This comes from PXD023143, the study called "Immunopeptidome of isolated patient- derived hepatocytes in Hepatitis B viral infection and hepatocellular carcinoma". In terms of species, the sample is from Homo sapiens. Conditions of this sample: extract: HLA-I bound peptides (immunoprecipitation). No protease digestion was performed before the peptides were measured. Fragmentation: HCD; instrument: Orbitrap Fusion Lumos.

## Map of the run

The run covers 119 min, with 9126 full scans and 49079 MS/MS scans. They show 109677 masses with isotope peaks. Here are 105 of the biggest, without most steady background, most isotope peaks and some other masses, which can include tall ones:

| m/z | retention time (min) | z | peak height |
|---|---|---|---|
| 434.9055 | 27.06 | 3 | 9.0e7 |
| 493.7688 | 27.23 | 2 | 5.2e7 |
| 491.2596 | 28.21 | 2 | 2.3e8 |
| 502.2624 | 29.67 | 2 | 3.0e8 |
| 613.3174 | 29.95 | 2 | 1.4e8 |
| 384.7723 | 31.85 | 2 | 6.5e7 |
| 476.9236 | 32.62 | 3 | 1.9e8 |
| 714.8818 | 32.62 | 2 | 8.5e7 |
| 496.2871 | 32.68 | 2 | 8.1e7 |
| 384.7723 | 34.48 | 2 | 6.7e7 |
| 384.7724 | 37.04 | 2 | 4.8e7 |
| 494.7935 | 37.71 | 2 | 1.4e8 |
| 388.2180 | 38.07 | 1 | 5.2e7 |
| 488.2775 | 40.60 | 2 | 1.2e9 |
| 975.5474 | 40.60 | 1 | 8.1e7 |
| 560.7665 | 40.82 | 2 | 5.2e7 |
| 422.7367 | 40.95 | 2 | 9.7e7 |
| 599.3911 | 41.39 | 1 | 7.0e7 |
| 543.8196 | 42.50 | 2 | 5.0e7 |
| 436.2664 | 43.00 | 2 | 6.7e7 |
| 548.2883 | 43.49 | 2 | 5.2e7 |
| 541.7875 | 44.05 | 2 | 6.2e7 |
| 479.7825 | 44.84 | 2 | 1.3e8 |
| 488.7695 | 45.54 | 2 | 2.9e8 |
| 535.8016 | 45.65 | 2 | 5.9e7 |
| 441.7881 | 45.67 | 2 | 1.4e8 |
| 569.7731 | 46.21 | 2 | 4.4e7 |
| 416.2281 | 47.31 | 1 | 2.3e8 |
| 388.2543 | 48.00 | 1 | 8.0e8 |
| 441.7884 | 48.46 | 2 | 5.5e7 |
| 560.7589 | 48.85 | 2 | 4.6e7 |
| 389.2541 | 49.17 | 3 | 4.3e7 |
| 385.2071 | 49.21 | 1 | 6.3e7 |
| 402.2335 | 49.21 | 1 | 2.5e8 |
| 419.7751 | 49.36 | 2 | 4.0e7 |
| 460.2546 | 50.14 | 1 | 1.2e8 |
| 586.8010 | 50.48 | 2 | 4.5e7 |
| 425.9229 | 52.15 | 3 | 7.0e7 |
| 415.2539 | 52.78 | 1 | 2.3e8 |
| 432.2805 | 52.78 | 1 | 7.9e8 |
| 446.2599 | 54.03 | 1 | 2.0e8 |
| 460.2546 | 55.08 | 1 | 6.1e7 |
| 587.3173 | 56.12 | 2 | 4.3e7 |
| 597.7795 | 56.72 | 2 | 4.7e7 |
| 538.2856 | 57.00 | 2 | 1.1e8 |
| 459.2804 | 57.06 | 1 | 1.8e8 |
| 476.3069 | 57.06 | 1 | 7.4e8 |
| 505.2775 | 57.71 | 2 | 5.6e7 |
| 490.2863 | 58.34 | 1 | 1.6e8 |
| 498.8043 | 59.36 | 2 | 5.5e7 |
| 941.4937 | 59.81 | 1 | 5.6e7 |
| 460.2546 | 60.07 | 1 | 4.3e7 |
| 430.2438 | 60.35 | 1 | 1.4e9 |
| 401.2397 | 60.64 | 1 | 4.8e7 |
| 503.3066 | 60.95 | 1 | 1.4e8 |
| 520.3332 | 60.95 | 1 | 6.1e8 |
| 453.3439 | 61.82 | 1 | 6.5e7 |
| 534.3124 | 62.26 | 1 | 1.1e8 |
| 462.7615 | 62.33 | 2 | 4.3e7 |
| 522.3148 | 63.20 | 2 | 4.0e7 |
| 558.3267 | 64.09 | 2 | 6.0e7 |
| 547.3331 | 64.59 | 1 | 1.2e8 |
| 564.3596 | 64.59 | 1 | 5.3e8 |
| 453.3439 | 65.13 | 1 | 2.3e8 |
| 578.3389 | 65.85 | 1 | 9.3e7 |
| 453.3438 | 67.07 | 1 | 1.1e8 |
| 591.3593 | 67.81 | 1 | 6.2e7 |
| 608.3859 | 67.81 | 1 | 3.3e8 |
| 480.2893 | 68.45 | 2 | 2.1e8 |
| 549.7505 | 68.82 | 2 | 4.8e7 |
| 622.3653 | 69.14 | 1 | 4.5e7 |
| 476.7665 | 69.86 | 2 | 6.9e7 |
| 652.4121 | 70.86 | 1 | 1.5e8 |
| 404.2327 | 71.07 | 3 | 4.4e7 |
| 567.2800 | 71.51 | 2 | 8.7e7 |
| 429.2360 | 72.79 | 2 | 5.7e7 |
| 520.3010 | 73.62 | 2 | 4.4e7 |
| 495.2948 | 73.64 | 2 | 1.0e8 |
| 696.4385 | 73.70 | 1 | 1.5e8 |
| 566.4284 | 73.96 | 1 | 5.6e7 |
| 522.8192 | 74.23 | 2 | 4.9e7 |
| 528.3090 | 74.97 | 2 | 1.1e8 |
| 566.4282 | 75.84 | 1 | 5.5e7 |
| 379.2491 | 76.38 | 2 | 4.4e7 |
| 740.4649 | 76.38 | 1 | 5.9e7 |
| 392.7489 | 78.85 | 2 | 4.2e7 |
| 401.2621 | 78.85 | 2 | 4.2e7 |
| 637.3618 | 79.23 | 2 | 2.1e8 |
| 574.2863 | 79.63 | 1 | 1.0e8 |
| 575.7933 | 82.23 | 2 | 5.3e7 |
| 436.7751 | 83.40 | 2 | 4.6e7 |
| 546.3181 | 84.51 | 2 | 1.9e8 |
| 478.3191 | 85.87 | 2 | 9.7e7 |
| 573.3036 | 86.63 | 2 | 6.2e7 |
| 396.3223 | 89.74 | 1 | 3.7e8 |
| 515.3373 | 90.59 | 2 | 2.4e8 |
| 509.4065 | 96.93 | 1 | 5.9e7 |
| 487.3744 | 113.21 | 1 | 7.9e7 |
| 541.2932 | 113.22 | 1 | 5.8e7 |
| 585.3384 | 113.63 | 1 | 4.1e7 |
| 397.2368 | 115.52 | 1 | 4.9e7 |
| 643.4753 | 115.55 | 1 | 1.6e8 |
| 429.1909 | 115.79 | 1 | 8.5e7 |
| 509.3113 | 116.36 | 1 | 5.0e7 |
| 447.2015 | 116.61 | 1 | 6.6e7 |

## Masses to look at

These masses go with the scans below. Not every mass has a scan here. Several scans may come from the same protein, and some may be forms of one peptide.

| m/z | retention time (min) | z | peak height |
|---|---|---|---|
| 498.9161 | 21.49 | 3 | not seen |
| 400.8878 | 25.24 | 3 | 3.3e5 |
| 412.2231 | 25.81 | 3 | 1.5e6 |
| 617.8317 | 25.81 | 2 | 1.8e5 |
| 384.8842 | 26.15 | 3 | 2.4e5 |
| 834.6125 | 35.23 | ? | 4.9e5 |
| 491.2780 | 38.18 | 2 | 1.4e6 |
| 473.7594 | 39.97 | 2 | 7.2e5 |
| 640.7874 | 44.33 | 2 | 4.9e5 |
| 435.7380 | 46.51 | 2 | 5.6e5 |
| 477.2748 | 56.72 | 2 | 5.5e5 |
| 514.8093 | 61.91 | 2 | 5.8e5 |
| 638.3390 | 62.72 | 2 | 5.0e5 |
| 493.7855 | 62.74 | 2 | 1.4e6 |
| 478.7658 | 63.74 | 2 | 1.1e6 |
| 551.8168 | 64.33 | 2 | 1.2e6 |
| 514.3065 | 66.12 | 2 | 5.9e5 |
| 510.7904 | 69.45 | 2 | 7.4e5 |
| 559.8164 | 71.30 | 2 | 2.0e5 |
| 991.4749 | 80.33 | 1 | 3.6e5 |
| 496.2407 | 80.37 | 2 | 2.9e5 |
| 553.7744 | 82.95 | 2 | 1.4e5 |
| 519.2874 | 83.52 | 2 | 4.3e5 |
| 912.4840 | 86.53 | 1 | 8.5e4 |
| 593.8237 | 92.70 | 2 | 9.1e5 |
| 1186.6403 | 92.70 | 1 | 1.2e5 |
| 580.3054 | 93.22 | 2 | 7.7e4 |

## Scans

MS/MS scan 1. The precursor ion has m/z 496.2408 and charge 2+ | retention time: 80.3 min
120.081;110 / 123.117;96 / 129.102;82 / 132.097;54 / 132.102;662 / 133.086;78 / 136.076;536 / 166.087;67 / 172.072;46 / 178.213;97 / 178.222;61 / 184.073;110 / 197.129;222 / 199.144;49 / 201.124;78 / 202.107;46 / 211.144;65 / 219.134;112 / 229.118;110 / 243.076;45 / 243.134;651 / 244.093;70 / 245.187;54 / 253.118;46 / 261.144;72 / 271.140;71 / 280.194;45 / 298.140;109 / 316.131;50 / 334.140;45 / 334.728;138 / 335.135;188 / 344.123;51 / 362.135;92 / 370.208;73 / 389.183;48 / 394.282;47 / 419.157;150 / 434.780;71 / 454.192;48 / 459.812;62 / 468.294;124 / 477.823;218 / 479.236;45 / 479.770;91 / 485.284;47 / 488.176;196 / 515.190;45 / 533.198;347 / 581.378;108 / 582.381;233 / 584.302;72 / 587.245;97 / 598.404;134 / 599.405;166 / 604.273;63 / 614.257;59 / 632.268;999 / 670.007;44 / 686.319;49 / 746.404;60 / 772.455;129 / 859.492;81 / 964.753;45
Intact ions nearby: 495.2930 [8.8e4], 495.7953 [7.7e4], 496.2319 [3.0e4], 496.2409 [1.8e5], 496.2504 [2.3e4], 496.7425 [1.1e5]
Call: (-17.03)-QSYGNVVEL
Probability: 95%
From: Ras GTPase-activating protein-binding protein 1 (G3BP1, Q13283)
Peak identities: 632.27 [b6+], 132.10 [y1+], 243.13 [y2-H2O+], 136.08 [Y immonium], 533.20 [b5+], 335.14 [YGN internal], 419.16 [b4+], 229.12 [VE internal], 362.14 [b3+], 201.12 [VE-CO internal], 370.21 [GNVV internal], 261.14 [y2+], 271.14 [GNV internal], 604.27 [a6+], 614.26 [b6-H2O+], 344.12 [b3-H2O+], 199.14 [VV internal], 172.07 [GN internal], 334.14 [a3+], 515.19 [b5-H2O+]

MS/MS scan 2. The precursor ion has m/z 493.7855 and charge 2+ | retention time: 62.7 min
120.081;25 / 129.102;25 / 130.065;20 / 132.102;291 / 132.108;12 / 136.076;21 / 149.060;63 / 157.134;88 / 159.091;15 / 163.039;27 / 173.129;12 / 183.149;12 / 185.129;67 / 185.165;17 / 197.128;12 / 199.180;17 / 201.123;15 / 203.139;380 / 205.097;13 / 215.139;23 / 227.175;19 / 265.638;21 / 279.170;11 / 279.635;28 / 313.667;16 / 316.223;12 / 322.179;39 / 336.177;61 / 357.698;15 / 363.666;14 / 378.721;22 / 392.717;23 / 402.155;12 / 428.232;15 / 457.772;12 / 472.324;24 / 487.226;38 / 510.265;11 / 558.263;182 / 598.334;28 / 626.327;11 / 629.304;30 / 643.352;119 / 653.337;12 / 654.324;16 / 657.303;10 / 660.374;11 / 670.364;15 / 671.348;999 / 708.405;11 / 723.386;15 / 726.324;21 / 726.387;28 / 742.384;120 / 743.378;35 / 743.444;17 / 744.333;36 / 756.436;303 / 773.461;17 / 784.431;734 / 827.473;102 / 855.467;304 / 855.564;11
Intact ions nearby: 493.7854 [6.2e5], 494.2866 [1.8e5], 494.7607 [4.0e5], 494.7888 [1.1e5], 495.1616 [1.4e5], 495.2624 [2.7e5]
Call: SRNEALIAL
Probability: 99%
From: Plastin-2 (LCP1, P13796) (or a close relative)
Peak identities: 671.35 [b6+], 784.43 [b7+], 203.14 [y2+], 855.47 [b8+], 756.44 [a7+], 132.10 [y1+], 558.26 [b5+], 643.35 [a6+], 827.47 [a8+], 185.13 [y2-H2O+], 336.18 [b6++], 487.23 [b4+], 279.64 [b5++], 392.72 [b7++], 227.18 [LI internal], 199.18 [LI-CO internal], 654.32 [b6-NH3+], 653.34 [b6-H2O+], 316.22 [y3+]

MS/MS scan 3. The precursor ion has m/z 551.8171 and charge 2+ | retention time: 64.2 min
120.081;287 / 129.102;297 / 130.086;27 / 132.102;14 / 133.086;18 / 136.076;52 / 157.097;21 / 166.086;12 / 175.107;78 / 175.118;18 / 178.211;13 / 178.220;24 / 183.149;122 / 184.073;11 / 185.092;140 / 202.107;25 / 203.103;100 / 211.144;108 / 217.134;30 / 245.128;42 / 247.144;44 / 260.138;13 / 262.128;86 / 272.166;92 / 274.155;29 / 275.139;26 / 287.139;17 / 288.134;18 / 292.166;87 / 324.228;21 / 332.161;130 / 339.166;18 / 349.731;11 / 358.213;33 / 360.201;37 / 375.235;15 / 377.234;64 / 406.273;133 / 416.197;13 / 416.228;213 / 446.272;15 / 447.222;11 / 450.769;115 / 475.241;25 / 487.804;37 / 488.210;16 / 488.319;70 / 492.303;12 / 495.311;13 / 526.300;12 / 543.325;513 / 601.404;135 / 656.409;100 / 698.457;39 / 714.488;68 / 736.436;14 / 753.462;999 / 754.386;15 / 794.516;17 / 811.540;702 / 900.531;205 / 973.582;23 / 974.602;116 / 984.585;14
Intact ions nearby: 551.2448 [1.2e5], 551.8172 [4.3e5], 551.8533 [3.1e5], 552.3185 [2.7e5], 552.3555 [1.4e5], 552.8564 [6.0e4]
Call: TTFPLPVATR
Probability: 99%
From: EVI5-like protein (EVI5L, Q96CN4)
Peak identities: 753.46 [y7+], 543.33 [y5+], 120.08 [F immonium], 900.53 [y8+], 185.09 [b2-H2O+], 332.16 [b3-H2O+], 183.15 [PL-CO internal], 450.77 [y8++], 211.14 [PL internal], 656.41 [y6+], 203.10 [b2+], 272.17 [y5++], 175.11 [a2+], 377.23 [y7++], 245.13 [FP internal], 358.21 [FPL internal], 217.13 [FP-CO internal], 175.12 [y1+], 446.27 [y4+], 736.44 [y7-NH3+], 526.30 [y5-NH3+], 447.22 [b4+]
Likely also present: KYPLLISRI [z=2] - 132.10 [y1+], 292.17 [b2+], 375.24 [y3+], 488.32 [y4+], 601.40 [y5+], 714.49 [y6+], 811.54 [y7+], 974.60 [y8+]

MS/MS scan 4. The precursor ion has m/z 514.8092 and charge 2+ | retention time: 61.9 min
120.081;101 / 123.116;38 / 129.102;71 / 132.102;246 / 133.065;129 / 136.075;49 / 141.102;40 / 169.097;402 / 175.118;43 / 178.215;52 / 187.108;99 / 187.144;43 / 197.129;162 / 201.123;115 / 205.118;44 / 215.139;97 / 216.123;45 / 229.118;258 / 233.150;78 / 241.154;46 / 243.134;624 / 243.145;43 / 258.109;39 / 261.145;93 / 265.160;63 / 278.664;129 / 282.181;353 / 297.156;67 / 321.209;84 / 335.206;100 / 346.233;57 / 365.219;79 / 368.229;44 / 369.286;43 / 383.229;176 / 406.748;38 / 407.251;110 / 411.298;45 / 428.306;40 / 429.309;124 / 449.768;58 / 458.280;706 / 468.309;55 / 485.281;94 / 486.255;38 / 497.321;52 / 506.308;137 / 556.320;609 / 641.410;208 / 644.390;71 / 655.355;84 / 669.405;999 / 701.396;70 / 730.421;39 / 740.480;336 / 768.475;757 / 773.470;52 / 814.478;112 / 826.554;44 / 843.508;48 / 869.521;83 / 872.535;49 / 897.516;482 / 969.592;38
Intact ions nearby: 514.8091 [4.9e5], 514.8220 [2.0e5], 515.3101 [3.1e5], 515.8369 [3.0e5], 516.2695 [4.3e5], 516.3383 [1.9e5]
Call: RTVQAIVEL
Probability: 99%
From: E3 ubiquitin-protein ligase UBR4 (UBR4, Q5T4S7)
Peak identities: 669.41 [b6+], 768.48 [b7+], 243.13 [y2-H2O+], 556.32 [b5+], 897.52 [b8+], 740.48 [a7+], 229.12 [VE internal], 132.10 [y1+], 641.41 [a6+], 278.66 [b5++], 201.12 [TV internal], 335.21 [b6++], 485.28 [b4+], 261.15 [y2+], 869.52 [a8+], 243.15 [b4++]

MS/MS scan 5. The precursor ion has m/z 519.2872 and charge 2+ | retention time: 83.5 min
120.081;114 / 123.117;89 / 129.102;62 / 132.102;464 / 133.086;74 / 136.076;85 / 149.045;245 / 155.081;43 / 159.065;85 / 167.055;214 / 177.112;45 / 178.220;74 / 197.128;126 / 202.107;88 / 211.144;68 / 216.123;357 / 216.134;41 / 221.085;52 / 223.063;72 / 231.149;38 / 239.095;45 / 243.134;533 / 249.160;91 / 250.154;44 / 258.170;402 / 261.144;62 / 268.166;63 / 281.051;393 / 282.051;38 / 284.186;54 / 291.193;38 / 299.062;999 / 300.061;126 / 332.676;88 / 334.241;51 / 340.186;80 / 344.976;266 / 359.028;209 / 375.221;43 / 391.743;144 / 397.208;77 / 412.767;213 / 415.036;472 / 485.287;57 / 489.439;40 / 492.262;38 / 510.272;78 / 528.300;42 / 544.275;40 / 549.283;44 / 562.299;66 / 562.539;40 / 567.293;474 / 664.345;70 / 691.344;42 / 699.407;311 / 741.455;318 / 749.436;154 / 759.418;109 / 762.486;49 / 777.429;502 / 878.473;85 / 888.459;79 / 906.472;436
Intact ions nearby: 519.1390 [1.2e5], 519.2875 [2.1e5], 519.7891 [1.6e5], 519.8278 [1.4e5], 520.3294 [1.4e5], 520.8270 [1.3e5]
Call: KSFFGPLEL
Probability: 99%
From: RUN and FYVE domain-containing protein 1 (RUFY1, Q96T51)
Peak identities: 243.13 [y2-H2O+], 777.43 [b7+], 567.29 [b5+], 132.10 [y1+], 906.47 [b8+], 749.44 [a7+], 120.08 [F immonium], 759.42 [b7-H2O+], 332.68 [b6++], 878.47 [a8+], 340.19 [PLE internal], 888.46 [b8-H2O+], 510.27 [b4+], 397.21 [GPLE internal], 664.35 [b6+], 268.17 [GPL internal], 261.14 [y2+], 549.28 [b5-H2O+], 528.30 [y5+], 216.13 [b2+], 492.26 [b4-H2O+]

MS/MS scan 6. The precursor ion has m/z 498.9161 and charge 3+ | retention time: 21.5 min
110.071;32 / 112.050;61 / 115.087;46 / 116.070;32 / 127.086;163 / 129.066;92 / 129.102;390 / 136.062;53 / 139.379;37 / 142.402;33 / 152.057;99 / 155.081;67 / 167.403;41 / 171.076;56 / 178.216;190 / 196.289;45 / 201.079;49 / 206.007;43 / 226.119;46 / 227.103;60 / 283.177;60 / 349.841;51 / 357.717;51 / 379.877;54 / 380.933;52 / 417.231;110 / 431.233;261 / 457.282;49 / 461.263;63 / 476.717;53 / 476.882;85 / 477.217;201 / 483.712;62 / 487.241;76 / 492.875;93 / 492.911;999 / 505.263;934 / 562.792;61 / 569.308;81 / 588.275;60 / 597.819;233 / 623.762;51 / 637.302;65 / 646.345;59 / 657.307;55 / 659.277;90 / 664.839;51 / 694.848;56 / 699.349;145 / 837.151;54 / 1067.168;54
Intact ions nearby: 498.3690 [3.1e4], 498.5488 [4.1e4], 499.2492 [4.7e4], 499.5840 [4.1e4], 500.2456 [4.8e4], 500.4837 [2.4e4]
Call: none found

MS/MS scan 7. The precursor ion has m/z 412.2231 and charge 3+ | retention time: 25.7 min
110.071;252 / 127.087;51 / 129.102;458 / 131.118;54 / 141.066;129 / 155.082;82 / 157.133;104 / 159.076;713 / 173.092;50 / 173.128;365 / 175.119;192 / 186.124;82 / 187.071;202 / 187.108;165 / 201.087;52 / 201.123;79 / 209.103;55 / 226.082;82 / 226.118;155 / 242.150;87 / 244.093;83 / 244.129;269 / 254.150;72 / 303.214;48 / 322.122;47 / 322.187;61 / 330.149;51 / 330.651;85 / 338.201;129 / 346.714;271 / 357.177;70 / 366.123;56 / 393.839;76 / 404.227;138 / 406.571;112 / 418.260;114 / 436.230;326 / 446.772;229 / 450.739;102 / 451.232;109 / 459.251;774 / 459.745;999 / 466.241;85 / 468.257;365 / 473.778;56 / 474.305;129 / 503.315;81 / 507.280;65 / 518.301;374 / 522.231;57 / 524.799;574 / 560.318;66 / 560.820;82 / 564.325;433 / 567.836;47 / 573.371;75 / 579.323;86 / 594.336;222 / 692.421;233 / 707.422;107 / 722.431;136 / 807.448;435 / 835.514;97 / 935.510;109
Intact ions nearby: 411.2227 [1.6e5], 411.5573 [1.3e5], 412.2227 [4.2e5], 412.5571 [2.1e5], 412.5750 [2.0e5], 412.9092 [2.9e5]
Call: DAIQDKKNFR
Probability: 99%
From: Stalled ribosome sensor GCN1 (GCN1, Q92616)
Peak identities: 459.75 [y7-NH3++], 459.25 [y7-H2O++], 159.08 [a2+], 524.80 [y8++], 807.45 [y6+], 564.33 [y4+], 468.26 [y7++], 436.23 [y3+], 346.71 [y5++], 244.13 [DK internal], 692.42 [y5+], 187.07 [b2+], 175.12 [y1+], 404.23 [y6++], 338.20 [y5-NH3++], 935.51 [y7+], 242.15 [IQ internal], 244.09 [QD internal], 560.82 [y9++ 13C], 357.18 [IQD internal], 560.32 [y9++], 322.19 [y2+]

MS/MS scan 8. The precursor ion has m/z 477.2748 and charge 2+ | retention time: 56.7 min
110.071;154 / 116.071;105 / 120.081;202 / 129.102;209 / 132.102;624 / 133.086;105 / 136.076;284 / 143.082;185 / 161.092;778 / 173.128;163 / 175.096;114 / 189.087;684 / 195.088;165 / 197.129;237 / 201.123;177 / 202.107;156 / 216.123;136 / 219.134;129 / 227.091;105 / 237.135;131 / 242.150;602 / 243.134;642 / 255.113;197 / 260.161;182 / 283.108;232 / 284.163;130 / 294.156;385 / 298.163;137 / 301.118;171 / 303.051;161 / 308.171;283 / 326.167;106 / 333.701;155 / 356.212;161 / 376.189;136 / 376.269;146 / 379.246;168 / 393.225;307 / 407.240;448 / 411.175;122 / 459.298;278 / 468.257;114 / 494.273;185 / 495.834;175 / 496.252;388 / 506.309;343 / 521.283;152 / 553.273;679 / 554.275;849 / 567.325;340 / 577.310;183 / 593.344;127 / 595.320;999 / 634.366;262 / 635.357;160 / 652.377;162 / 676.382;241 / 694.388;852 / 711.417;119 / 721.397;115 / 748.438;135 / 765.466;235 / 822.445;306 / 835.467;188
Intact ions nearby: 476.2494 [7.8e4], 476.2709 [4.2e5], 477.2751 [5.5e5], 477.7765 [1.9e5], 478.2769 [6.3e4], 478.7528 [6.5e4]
Call: TSIGHVVQL
Probability: 99%
From: Roquin-1 (RC3H1, Q5TC82) (or a close relative)
Peak identities: 595.32 [b6+], 694.39 [b7+], 161.09 [a2+], 189.09 [b2+], 243.13 [y2-NH3+], 132.10 [y1+], 242.15 [y2-H2O+], 407.24 [IGHV internal], 496.25 [b5+], 294.16 [GHV internal], 567.33 [a6+], 393.23 [GHVV internal], 822.45 [b8+], 308.17 [IGH internal], 676.38 [b7-H2O+], 765.47 [y7+], 835.47 [y8-NH3+], 577.31 [b6-H2O+], 260.16 [y2+], 201.12 [SI internal], 195.09 [GH internal], 173.13 [SI-CO internal], 652.38 [y6+], 635.36 [y6-NH3+], 110.07 [H immonium], 298.16 [b6++], 748.44 [y7-NH3+], 237.14 [HV internal], 284.16 [b3-H2O+], 468.26 [a5+]

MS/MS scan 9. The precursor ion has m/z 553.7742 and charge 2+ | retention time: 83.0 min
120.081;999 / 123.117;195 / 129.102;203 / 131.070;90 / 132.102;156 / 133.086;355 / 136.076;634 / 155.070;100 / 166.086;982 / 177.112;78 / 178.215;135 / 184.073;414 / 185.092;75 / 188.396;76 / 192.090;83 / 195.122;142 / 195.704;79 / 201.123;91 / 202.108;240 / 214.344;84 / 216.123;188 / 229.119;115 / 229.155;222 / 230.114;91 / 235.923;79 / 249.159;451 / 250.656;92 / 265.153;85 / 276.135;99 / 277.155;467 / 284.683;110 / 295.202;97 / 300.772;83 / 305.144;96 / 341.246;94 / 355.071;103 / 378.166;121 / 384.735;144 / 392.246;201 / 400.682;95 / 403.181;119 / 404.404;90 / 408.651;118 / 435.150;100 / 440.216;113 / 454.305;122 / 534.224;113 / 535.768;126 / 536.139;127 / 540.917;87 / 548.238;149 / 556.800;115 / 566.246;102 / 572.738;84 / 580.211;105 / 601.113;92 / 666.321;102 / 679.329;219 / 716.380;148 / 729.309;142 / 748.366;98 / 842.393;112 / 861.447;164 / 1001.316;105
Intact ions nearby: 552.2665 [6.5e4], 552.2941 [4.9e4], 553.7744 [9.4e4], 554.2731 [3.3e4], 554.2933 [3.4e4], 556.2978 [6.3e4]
Call: LYSDSYLVF
Probability: 70%
Could also be: IYISSDYVF (prob. 15%)
The fragments do not clearly separate these candidates.
From: Lysophosphatidic acid receptor 1 (LPAR1, Q92633), if the peptide is right
Peak identities (top candidate): 120.08 [F immonium], 166.09 [y1+], 136.08 [Y immonium], 277.16 [b2+], 249.16 [a2+], 548.24 [b5-H2O+], 729.31 [b6+], 842.39 [b7+], 566.25 [b5+], 265.15 [y2+]

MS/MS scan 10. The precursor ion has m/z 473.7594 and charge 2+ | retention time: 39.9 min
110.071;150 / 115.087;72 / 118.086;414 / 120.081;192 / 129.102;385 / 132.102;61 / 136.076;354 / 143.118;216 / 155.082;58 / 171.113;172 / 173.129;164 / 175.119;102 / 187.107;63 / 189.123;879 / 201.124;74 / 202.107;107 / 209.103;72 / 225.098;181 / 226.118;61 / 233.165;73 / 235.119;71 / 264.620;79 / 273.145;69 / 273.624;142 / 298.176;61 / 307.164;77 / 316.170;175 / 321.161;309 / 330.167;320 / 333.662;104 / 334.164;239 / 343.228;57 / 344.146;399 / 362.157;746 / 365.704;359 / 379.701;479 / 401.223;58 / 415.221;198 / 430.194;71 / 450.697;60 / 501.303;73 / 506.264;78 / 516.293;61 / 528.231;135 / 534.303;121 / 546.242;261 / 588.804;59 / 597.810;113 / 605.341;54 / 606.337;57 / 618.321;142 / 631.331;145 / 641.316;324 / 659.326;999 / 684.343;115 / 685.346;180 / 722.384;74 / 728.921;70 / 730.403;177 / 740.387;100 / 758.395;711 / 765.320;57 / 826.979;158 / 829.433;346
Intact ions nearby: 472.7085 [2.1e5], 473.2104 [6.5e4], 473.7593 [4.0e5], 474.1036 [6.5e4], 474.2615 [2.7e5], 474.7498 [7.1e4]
Call: SHHPSLVAV
Probability: 99%
From: Stalled ribosome sensor GCN1 (GCN1, Q92616)
Peak identities: 659.33 [b6+], 189.12 [y2+], 362.16 [b3+], 758.40 [b7+], 379.70 [b7++], 118.09 [y1+], 344.15 [b3-H2O+], 829.43 [b8+], 641.32 [b6-H2O+], 330.17 [b6++], 321.16 [b6-H2O++], 546.24 [b5+], 334.16 [a3+], 415.22 [b8++], 225.10 [b2+], 730.40 [a7+], 171.11 [y2-H2O+], 173.13 [SL-CO internal], 110.07 [H immonium], 631.33 [a6+], 273.62 [b5++], 528.23 [b5-H2O+], 740.39 [b7-H2O+], 264.62 [b5-H2O++], 201.12 [SL internal], 235.12 [HP internal], 298.18 [PSL internal]

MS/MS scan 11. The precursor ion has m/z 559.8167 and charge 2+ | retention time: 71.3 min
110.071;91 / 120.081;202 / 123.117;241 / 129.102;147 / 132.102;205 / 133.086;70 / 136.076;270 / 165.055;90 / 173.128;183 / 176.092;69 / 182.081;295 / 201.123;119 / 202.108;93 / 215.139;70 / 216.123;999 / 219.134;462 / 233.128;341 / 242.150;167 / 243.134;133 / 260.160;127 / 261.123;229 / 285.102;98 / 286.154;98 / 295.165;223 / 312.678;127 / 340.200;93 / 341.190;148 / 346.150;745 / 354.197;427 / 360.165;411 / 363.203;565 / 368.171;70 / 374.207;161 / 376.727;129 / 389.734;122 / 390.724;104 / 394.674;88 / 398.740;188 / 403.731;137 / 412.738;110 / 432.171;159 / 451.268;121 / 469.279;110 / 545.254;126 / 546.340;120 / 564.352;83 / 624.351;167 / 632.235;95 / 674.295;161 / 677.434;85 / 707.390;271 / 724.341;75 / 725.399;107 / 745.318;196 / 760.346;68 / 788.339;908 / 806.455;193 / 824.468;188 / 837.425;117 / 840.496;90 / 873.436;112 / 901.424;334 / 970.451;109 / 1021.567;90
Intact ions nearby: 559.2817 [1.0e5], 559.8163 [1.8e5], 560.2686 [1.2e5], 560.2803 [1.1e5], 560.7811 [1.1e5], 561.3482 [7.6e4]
Call: PYIIHTVLY
Probability: 99%
From: E3 ubiquitin-protein ligase UBR4 (UBR4, Q5T4S7)
Peak identities: 363.20 [b6++], 354.20 [b6-H2O++], 233.13 [a2+], 182.08 [y1+], 707.39 [b6-H2O+], 136.08 [Y immonium], 261.12 [b2+], 295.17 [y2+], 806.46 [b7-H2O+], 824.47 [b7+], 624.35 [b5+], 374.21 [b3+], 403.73 [b7-H2O++], 312.68 [b5++], 451.27 [IHTV internal], 412.74 [b7++], 469.28 [b8++], 725.40 [b6+], 110.07 [H immonium], 840.50 [y7-H2O+], 1021.57 [y8+]

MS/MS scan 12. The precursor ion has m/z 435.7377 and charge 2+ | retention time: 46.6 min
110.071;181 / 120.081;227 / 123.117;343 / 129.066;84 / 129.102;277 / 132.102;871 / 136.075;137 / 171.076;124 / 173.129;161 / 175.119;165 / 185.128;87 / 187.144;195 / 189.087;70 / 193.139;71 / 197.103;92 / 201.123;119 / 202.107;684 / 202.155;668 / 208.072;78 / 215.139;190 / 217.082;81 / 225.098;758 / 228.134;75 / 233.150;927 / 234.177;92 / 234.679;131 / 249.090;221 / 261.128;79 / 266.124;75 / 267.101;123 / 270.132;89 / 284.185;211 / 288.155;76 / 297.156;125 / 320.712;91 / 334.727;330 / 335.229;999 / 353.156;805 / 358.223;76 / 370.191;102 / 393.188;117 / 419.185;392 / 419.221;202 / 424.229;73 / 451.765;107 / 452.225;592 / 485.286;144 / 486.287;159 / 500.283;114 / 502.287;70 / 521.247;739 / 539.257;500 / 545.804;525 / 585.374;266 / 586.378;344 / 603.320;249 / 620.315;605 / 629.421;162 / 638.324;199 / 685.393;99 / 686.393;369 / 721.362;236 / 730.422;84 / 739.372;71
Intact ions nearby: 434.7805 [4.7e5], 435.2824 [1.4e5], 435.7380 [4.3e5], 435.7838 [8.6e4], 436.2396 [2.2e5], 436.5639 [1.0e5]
Call: SHQVSVTL
Probability: 95%
From: E3 ubiquitin-protein ligase TRIM38 (TRIM38, O00635)
Peak identities: 233.15 [y2+], 132.10 [y1+], 353.16 [b3+], 225.10 [b2+], 521.25 [b5-H2O+], 620.32 [b6-H2O+], 452.23 [b4+], 539.26 [b5+], 721.36 [b7-H2O+], 638.32 [b6+], 215.14 [y2-H2O+], 110.07 [H immonium], 173.13 [VT-CO internal], 201.12 [VT internal], 370.19 [b7++], 197.10 [a2+], 270.13 [b5++], 261.13 [b5-H2O++], 288.16 [SVT internal], 228.13 [QV internal], 266.12 [HQ internal], 424.23 [a4+], 739.37 [b7+]

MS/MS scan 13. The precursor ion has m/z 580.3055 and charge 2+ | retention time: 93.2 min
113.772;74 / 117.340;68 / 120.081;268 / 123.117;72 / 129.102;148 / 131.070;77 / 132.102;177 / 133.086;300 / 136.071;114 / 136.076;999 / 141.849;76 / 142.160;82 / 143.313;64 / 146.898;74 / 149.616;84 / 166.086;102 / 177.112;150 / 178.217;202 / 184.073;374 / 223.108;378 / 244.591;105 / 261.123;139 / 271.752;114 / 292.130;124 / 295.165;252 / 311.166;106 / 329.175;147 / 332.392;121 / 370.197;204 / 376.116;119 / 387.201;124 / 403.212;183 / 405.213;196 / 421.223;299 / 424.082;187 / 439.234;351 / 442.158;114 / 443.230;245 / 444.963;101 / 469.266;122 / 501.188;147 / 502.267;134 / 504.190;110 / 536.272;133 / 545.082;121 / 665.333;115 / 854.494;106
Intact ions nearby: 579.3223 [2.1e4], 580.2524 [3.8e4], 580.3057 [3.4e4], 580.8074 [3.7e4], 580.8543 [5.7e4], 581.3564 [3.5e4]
Call: QYLPYISYL
Probability: 99%
From: WD repeat-containing protein 81 (WDR81, Q562E7)
Peak identities: 136.08 [Y immonium], 295.17 [y2+], 405.21 [b3+], 132.10 [y1+], 502.27 [b4+], 292.13 [b2+], 387.20 [b3-H2O+], 665.33 [b5+]

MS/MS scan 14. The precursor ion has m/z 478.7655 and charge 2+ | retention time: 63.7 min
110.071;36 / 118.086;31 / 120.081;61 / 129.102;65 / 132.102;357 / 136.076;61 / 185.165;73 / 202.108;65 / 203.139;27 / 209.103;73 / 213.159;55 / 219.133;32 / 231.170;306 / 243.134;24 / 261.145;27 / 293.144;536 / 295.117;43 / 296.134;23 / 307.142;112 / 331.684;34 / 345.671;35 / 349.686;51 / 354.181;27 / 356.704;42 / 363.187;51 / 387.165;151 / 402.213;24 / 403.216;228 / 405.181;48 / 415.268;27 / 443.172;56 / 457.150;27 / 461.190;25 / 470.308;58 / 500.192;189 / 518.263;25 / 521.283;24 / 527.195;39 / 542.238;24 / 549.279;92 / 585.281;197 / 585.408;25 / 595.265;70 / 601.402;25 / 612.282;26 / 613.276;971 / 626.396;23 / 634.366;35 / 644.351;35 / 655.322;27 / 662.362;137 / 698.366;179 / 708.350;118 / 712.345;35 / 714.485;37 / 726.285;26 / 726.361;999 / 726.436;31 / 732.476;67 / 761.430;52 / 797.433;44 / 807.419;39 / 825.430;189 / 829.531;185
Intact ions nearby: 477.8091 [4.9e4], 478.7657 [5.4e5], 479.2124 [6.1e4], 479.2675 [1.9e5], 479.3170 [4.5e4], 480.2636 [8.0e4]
Call: AHSM(+15.99)GIIVL
Probability: 99%
From: 1,4-alpha-glucan-branching enzyme (GBE1, Q04446)
Peak identities: 726.36 [b7+], 613.28 [b6+], 132.10 [y1+], 231.17 [y2+], 585.28 [a6+], 825.43 [b8+], 500.19 [b5+], 698.37 [a7+], 662.36 [b7-CH4SO+], 708.35 [b7-H2O+], 307.14 [b6++], 549.28 [b6-CH4SO+], 209.10 [b2+], 595.27 [b6-H2O+], 443.17 [b4+], 213.16 [y2-H2O+], 761.43 [b8-CH4SO+], 405.18 [SM(+15.99)GI internal], 797.43 [a8+], 807.42 [b8-H2O+], 110.07 [H immonium], 296.13 [b3+]

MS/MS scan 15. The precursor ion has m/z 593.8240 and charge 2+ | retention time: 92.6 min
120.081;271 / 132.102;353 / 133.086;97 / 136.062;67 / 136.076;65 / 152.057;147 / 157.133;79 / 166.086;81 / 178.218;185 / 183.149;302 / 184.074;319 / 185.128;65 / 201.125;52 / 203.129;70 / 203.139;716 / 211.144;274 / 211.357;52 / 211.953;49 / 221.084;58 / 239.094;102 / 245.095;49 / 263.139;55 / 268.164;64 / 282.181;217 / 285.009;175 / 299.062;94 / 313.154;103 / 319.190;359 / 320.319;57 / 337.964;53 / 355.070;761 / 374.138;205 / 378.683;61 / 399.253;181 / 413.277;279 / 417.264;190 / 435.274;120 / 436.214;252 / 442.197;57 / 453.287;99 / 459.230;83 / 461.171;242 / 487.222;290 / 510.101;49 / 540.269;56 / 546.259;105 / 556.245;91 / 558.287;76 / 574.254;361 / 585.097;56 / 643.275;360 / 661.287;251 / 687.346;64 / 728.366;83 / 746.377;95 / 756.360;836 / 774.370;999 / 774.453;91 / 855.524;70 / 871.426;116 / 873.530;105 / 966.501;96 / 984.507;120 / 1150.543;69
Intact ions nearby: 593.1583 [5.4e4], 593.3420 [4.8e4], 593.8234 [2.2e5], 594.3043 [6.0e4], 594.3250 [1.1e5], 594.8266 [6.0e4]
Call: SPM(+15.99)EISLPIAL
Probability: 98%
From: Leukotriene A-4 hydrolase (LTA4H, P09960)
Peak identities: 774.37 [b7+], 756.36 [b7-H2O+], 203.14 [y2+], 574.25 [b5+], 643.28 [b6-H2O+], 132.10 [y1+], 183.15 [LP-CO internal], 487.22 [PM(+15.99)EI internal], 413.28 [y4+], 211.14 [LP internal], 661.29 [b6+], 461.17 [b4+], 282.18 [PIA internal], 374.14 [PM(+15.99)E internal], 984.51 [b9+], 871.43 [b8+], 546.26 [a5+], 966.50 [b9-H2O+], 746.38 [a7+], 556.25 [b5-H2O+], 855.52 [y8+], 185.13 [y2-H2O+], 201.13 [IS internal], 245.10 [PM(+15.99) internal]

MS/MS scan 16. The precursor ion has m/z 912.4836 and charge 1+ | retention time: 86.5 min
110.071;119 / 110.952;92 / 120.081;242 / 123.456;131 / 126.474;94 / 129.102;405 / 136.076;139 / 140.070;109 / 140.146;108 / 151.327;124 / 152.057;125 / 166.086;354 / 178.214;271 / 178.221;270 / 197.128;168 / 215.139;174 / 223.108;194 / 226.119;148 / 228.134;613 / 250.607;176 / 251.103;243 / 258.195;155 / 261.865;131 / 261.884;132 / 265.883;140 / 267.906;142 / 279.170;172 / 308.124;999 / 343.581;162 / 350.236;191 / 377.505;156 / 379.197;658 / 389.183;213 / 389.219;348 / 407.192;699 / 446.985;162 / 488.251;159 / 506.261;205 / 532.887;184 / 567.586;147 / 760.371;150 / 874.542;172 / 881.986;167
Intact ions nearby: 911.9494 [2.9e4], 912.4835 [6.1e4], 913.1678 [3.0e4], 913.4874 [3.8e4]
Call: SYGVVQLF
Probability: 99%
From: WD repeat-containing protein 81 (WDR81, Q562E7)
Peak identities: 308.12 [b3+], 407.19 [b4+], 379.20 [a4+], 166.09 [y1+], 389.22 [y3-H2O+], 251.10 [b2+], 120.08 [F immonium], 389.18 [b4-H2O+], 506.26 [b5+], 223.11 [a2+], 279.17 [y2+], 488.25 [b5-H2O+], 136.08 [Y immonium]

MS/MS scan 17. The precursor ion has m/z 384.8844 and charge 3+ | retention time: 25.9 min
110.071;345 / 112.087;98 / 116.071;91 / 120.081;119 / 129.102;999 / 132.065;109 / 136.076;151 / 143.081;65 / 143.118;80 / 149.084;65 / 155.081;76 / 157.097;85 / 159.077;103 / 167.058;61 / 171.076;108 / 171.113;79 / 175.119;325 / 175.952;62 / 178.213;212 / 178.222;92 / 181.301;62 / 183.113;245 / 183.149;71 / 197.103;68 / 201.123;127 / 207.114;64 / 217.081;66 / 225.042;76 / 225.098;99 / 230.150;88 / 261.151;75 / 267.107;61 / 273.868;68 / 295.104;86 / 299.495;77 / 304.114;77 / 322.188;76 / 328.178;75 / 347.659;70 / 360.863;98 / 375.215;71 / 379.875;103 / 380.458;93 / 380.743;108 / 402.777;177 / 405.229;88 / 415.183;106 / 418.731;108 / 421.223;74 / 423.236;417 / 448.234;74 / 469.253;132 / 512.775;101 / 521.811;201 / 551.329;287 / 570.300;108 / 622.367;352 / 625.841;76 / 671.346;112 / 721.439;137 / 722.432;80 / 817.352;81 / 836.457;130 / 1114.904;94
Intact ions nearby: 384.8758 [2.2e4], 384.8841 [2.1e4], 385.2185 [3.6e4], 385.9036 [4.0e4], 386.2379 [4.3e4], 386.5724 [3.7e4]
Call: KSTDVAKTFR
Probability: 99%
From: Plastin-2 (LCP1, P13796)
Peak identities: 423.24 [y3+], 622.37 [y5+], 175.12 [y1+], 551.33 [y4+], 721.44 [y6+], 469.25 [y8++], 836.46 [y7+], 120.08 [F immonium], 418.73 [y7++], 415.18 [b4-NH3+], 512.78 [y9++], 112.09 [R-NH3 immonium], 405.23 [y3-H2O+], 304.11 [STD internal], 322.19 [y2+]

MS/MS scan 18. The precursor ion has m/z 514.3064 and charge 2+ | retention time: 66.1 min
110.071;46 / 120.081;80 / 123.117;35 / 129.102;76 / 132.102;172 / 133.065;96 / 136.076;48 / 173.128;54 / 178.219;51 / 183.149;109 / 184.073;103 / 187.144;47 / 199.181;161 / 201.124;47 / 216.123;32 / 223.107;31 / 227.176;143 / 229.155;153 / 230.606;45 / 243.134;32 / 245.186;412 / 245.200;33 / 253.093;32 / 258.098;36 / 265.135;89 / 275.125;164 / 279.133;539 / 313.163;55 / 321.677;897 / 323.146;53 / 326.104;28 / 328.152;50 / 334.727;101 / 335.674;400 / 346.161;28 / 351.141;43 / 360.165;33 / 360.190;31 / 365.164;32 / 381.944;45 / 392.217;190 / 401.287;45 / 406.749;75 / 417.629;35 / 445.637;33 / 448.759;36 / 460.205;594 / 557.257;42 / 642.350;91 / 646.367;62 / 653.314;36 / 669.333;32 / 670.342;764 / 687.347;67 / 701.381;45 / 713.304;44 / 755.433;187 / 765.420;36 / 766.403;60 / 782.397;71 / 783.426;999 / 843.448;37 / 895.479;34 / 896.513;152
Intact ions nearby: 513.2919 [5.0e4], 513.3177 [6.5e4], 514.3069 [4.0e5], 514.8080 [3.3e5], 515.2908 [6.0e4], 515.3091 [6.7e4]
Call: HHANPILLL
Probability: 99%
From: Piezo-type mechanosensitive ion channel component 2 (PIEZO2, Q9H5I5)
Peak identities: 783.43 [b7+], 670.34 [b6+], 460.21 [b4+], 279.13 [b5++], 245.19 [y2+], 335.67 [b6++], 392.22 [b7++], 755.43 [a7+], 132.10 [y1+], 275.13 [b2+], 896.51 [b8+], 227.18 [y2-H2O+], 642.35 [a6+], 766.40 [b7-NH3+], 323.15 [HAN internal], 328.15 [b3-H2O+], 110.07 [H immonium], 230.61 [b4++], 557.26 [b5+], 765.42 [b7-H2O+], 653.31 [b6-NH3+], 448.76 [b8++], 346.16 [b3+]

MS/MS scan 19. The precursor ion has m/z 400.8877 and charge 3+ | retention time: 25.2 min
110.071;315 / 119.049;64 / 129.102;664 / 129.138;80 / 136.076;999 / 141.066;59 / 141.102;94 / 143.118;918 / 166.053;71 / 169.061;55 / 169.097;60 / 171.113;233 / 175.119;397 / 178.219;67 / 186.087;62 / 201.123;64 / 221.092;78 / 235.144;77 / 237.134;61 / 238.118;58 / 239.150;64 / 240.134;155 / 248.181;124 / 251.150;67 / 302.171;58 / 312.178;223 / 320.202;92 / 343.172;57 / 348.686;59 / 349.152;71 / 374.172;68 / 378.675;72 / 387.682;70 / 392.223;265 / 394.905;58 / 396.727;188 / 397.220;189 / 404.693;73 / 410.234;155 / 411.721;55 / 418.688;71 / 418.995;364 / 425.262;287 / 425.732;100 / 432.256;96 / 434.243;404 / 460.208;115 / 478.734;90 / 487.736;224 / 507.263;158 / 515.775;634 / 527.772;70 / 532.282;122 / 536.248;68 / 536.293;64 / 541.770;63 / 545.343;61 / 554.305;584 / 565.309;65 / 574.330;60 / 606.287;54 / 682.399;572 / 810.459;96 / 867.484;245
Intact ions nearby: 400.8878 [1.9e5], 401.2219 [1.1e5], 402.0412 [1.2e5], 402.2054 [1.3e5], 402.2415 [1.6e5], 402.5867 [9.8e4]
Call: AVYGQKEIHR
Probability: 99%
From: Ras GTPase-activating protein-binding protein 1 (G3BP1, Q13283)
Peak identities: 136.08 [Y immonium], 143.12 [a2+], 515.78 [y8++], 554.31 [y4+], 682.40 [y5+], 434.24 [y7++], 175.12 [y1+], 110.07 [H immonium], 425.26 [y3+], 867.48 [y7+], 171.11 [b2+], 312.18 [y2+], 397.22 [y6-NH3++], 396.73 [y6-H2O++], 507.26 [y8-NH3++], 425.73 [y7-NH3++], 810.46 [y6+], 221.09 [YG internal], 349.15 [YGQ internal], 251.15 [IH internal], 565.31 [y9++], 536.29 [y4-H2O+], 186.09 [GQ internal]

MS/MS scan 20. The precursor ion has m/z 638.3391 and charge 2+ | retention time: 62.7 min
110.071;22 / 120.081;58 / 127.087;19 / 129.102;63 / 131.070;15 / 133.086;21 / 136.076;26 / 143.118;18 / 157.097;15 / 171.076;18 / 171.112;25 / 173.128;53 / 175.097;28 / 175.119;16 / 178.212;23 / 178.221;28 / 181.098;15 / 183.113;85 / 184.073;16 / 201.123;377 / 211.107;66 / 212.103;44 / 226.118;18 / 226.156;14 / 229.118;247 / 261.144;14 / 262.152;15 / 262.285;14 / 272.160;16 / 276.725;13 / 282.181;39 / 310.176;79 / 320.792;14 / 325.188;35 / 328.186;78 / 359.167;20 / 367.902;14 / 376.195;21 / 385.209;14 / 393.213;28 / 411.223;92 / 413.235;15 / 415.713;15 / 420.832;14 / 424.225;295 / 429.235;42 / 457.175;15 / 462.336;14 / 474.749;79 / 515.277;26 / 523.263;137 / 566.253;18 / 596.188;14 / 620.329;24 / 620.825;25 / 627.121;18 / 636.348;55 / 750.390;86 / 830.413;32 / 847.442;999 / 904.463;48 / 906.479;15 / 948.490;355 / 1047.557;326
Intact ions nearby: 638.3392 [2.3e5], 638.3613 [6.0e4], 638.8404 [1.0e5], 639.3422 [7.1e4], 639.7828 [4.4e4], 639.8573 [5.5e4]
Call: EVVTPNIFNSR
Probability: 99%
From: Threonine--tRNA ligase 1, cytoplasmic (TARS1, P26639)
Peak identities: 847.44 [y7+], 201.12 [a2+], 948.49 [y8+], 1047.56 [y9+], 424.23 [y7++], 229.12 [b2+], 523.26 [y4+], 411.22 [b4-H2O+], 750.39 [y6+], 310.18 [b3-H2O+], 474.75 [y8++], 328.19 [b3+], 211.11 [b2-H2O+], 120.08 [F immonium], 636.35 [y5+], 212.10 [PN internal], 429.24 [b4+], 325.19 [PNI internal], 830.41 [y7-NH3+], 515.28 [y9-H2O++], 376.20 [y3+], 359.17 [y3-NH3+], 175.12 [y1+], 415.71 [y7-NH3++], 262.15 [y2+]

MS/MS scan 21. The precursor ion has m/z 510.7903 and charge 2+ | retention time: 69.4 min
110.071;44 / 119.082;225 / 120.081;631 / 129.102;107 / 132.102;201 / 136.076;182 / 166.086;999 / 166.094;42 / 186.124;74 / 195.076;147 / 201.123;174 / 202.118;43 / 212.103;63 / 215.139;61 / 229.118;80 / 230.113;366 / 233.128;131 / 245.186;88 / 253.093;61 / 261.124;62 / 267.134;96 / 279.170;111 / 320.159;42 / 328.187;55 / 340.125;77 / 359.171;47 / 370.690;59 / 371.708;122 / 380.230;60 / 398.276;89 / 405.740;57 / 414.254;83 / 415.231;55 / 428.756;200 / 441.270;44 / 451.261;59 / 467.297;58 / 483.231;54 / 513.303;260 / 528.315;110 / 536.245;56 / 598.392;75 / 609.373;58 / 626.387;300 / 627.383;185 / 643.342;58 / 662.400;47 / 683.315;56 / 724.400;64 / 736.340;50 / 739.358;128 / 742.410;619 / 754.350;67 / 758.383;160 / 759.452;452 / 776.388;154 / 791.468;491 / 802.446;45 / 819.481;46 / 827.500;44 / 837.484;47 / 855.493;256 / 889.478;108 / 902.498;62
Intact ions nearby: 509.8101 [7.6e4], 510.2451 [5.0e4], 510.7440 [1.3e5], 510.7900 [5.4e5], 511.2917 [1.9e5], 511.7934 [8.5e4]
Call: TQGKIVDLF
Probability: 99%
From: Corticosteroid-binding globulin (SERPINA6, P08185)
Peak identities: 166.09 [y1+], 120.08 [F immonium], 742.41 [b7+], 791.47 [y7+], 230.11 [b2+], 855.49 [b8+], 627.38 [b6+], 201.12 [DL-CO internal], 371.71 [b7++], 279.17 [y2+], 528.32 [b5+], 398.28 [GKIV internal], 229.12 [DL internal], 186.12 [GK internal], 724.40 [b7-H2O+], 212.10 [b2-H2O+], 902.50 [y8-NH3+], 451.26 [y8-H2O++], 609.37 [b6-H2O+], 328.19 [IVD internal], 415.23 [b4+], 837.48 [b8-H2O+], 441.27 [IVDL internal], 827.50 [a8+], 202.12 [a2+]
Likely also present: DHSPVFATF [z=2] - 253.09 [b2+], 267.13 [y2+], 340.13 [b3+], 536.25 [b5+], 683.32 [b6+], 754.35 [b7+]

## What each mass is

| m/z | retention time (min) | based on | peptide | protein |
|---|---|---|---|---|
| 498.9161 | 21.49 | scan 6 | not assigned | - |
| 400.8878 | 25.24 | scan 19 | AVYGQKEIHR | G3BP1 |
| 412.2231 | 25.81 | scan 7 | DAIQDKKNFR | GCN1 |
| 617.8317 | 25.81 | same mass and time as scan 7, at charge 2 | DAIQDKKNFR | GCN1 |
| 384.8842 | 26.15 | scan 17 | KSTDVAKTFR | LCP1 |
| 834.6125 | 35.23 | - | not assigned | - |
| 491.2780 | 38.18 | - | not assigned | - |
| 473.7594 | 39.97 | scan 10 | SHHPSLVAV | GCN1 |
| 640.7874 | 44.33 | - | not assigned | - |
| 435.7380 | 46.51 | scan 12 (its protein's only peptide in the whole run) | SHQVSVTL | TRIM38 (rests on one peptide) |
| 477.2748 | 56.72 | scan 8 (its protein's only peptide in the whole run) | TSIGHVVQL | RC3H1 (or a close relative) (rests on one peptide) |
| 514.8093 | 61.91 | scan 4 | RTVQAIVEL | UBR4 |
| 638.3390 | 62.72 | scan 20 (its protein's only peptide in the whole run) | EVVTPNIFNSR | TARS1 (rests on one peptide) |
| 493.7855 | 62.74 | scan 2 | SRNEALIAL | LCP1 (or a close relative) |
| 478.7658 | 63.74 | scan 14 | AHSM(+15.99)GIIVL | GBE1 |
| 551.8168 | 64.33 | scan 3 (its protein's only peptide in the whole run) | TTFPLPVATR | EVI5L (rests on one peptide) |
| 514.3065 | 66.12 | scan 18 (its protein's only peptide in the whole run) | HHANPILLL | PIEZO2 (rests on one peptide) |
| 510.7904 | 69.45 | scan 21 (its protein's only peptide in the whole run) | TQGKIVDLF | SERPINA6 (rests on one peptide) |
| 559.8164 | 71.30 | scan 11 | PYIIHTVLY | UBR4 |
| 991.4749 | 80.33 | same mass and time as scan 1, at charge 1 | (-17.03)-QSYGNVVEL | G3BP1 |
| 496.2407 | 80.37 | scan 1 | (-17.03)-QSYGNVVEL | G3BP1 |
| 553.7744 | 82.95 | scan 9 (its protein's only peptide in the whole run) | LYSDSYLVF (uncertain) | LPAR1, if the peptide is right (rests on one peptide) |
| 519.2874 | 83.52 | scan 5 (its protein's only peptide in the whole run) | KSFFGPLEL | RUFY1 (rests on one peptide) |
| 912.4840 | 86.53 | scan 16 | SYGVVQLF | WDR81 |
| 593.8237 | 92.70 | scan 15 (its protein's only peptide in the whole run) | SPM(+15.99)EISLPIAL | LTA4H (rests on one peptide) |
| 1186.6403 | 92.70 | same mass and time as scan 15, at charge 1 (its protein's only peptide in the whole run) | SPM(+15.99)EISLPIAL | LTA4H (rests on one peptide) |
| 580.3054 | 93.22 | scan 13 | QYLPYISYL | WDR81 |

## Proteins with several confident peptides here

- Scans 1 and 19: 2 peptides of Ras GTPase-activating protein-binding protein 1 (G3BP1, Q13283). These scans cover residues 54-63 and 361-369 of its 466 residues.
- Scans 2 and 17: 2 peptides of Plastin-2 (LCP1, P13796). These scans cover residues 82-91 and 243-251 of its 627 residues. 1 of the peptides could also come from a close relative.
- Scans 4 and 11: 2 peptides of E3 ubiquitin-protein ligase UBR4 (UBR4, Q5T4S7). These scans cover residues 3597-3605 and 4991-4999 of its 5183 residues.
- Scans 7 and 10: 2 peptides of Stalled ribosome sensor GCN1 (GCN1, Q92616). These scans cover residues 674-682 and 1424-1433 of its 2671 residues.
- Scans 13 and 16: 2 peptides of WD repeat-containing protein 81 (WDR81, Q562E7). These scans cover residues 577-584 and 1314-1322 of its 1941 residues.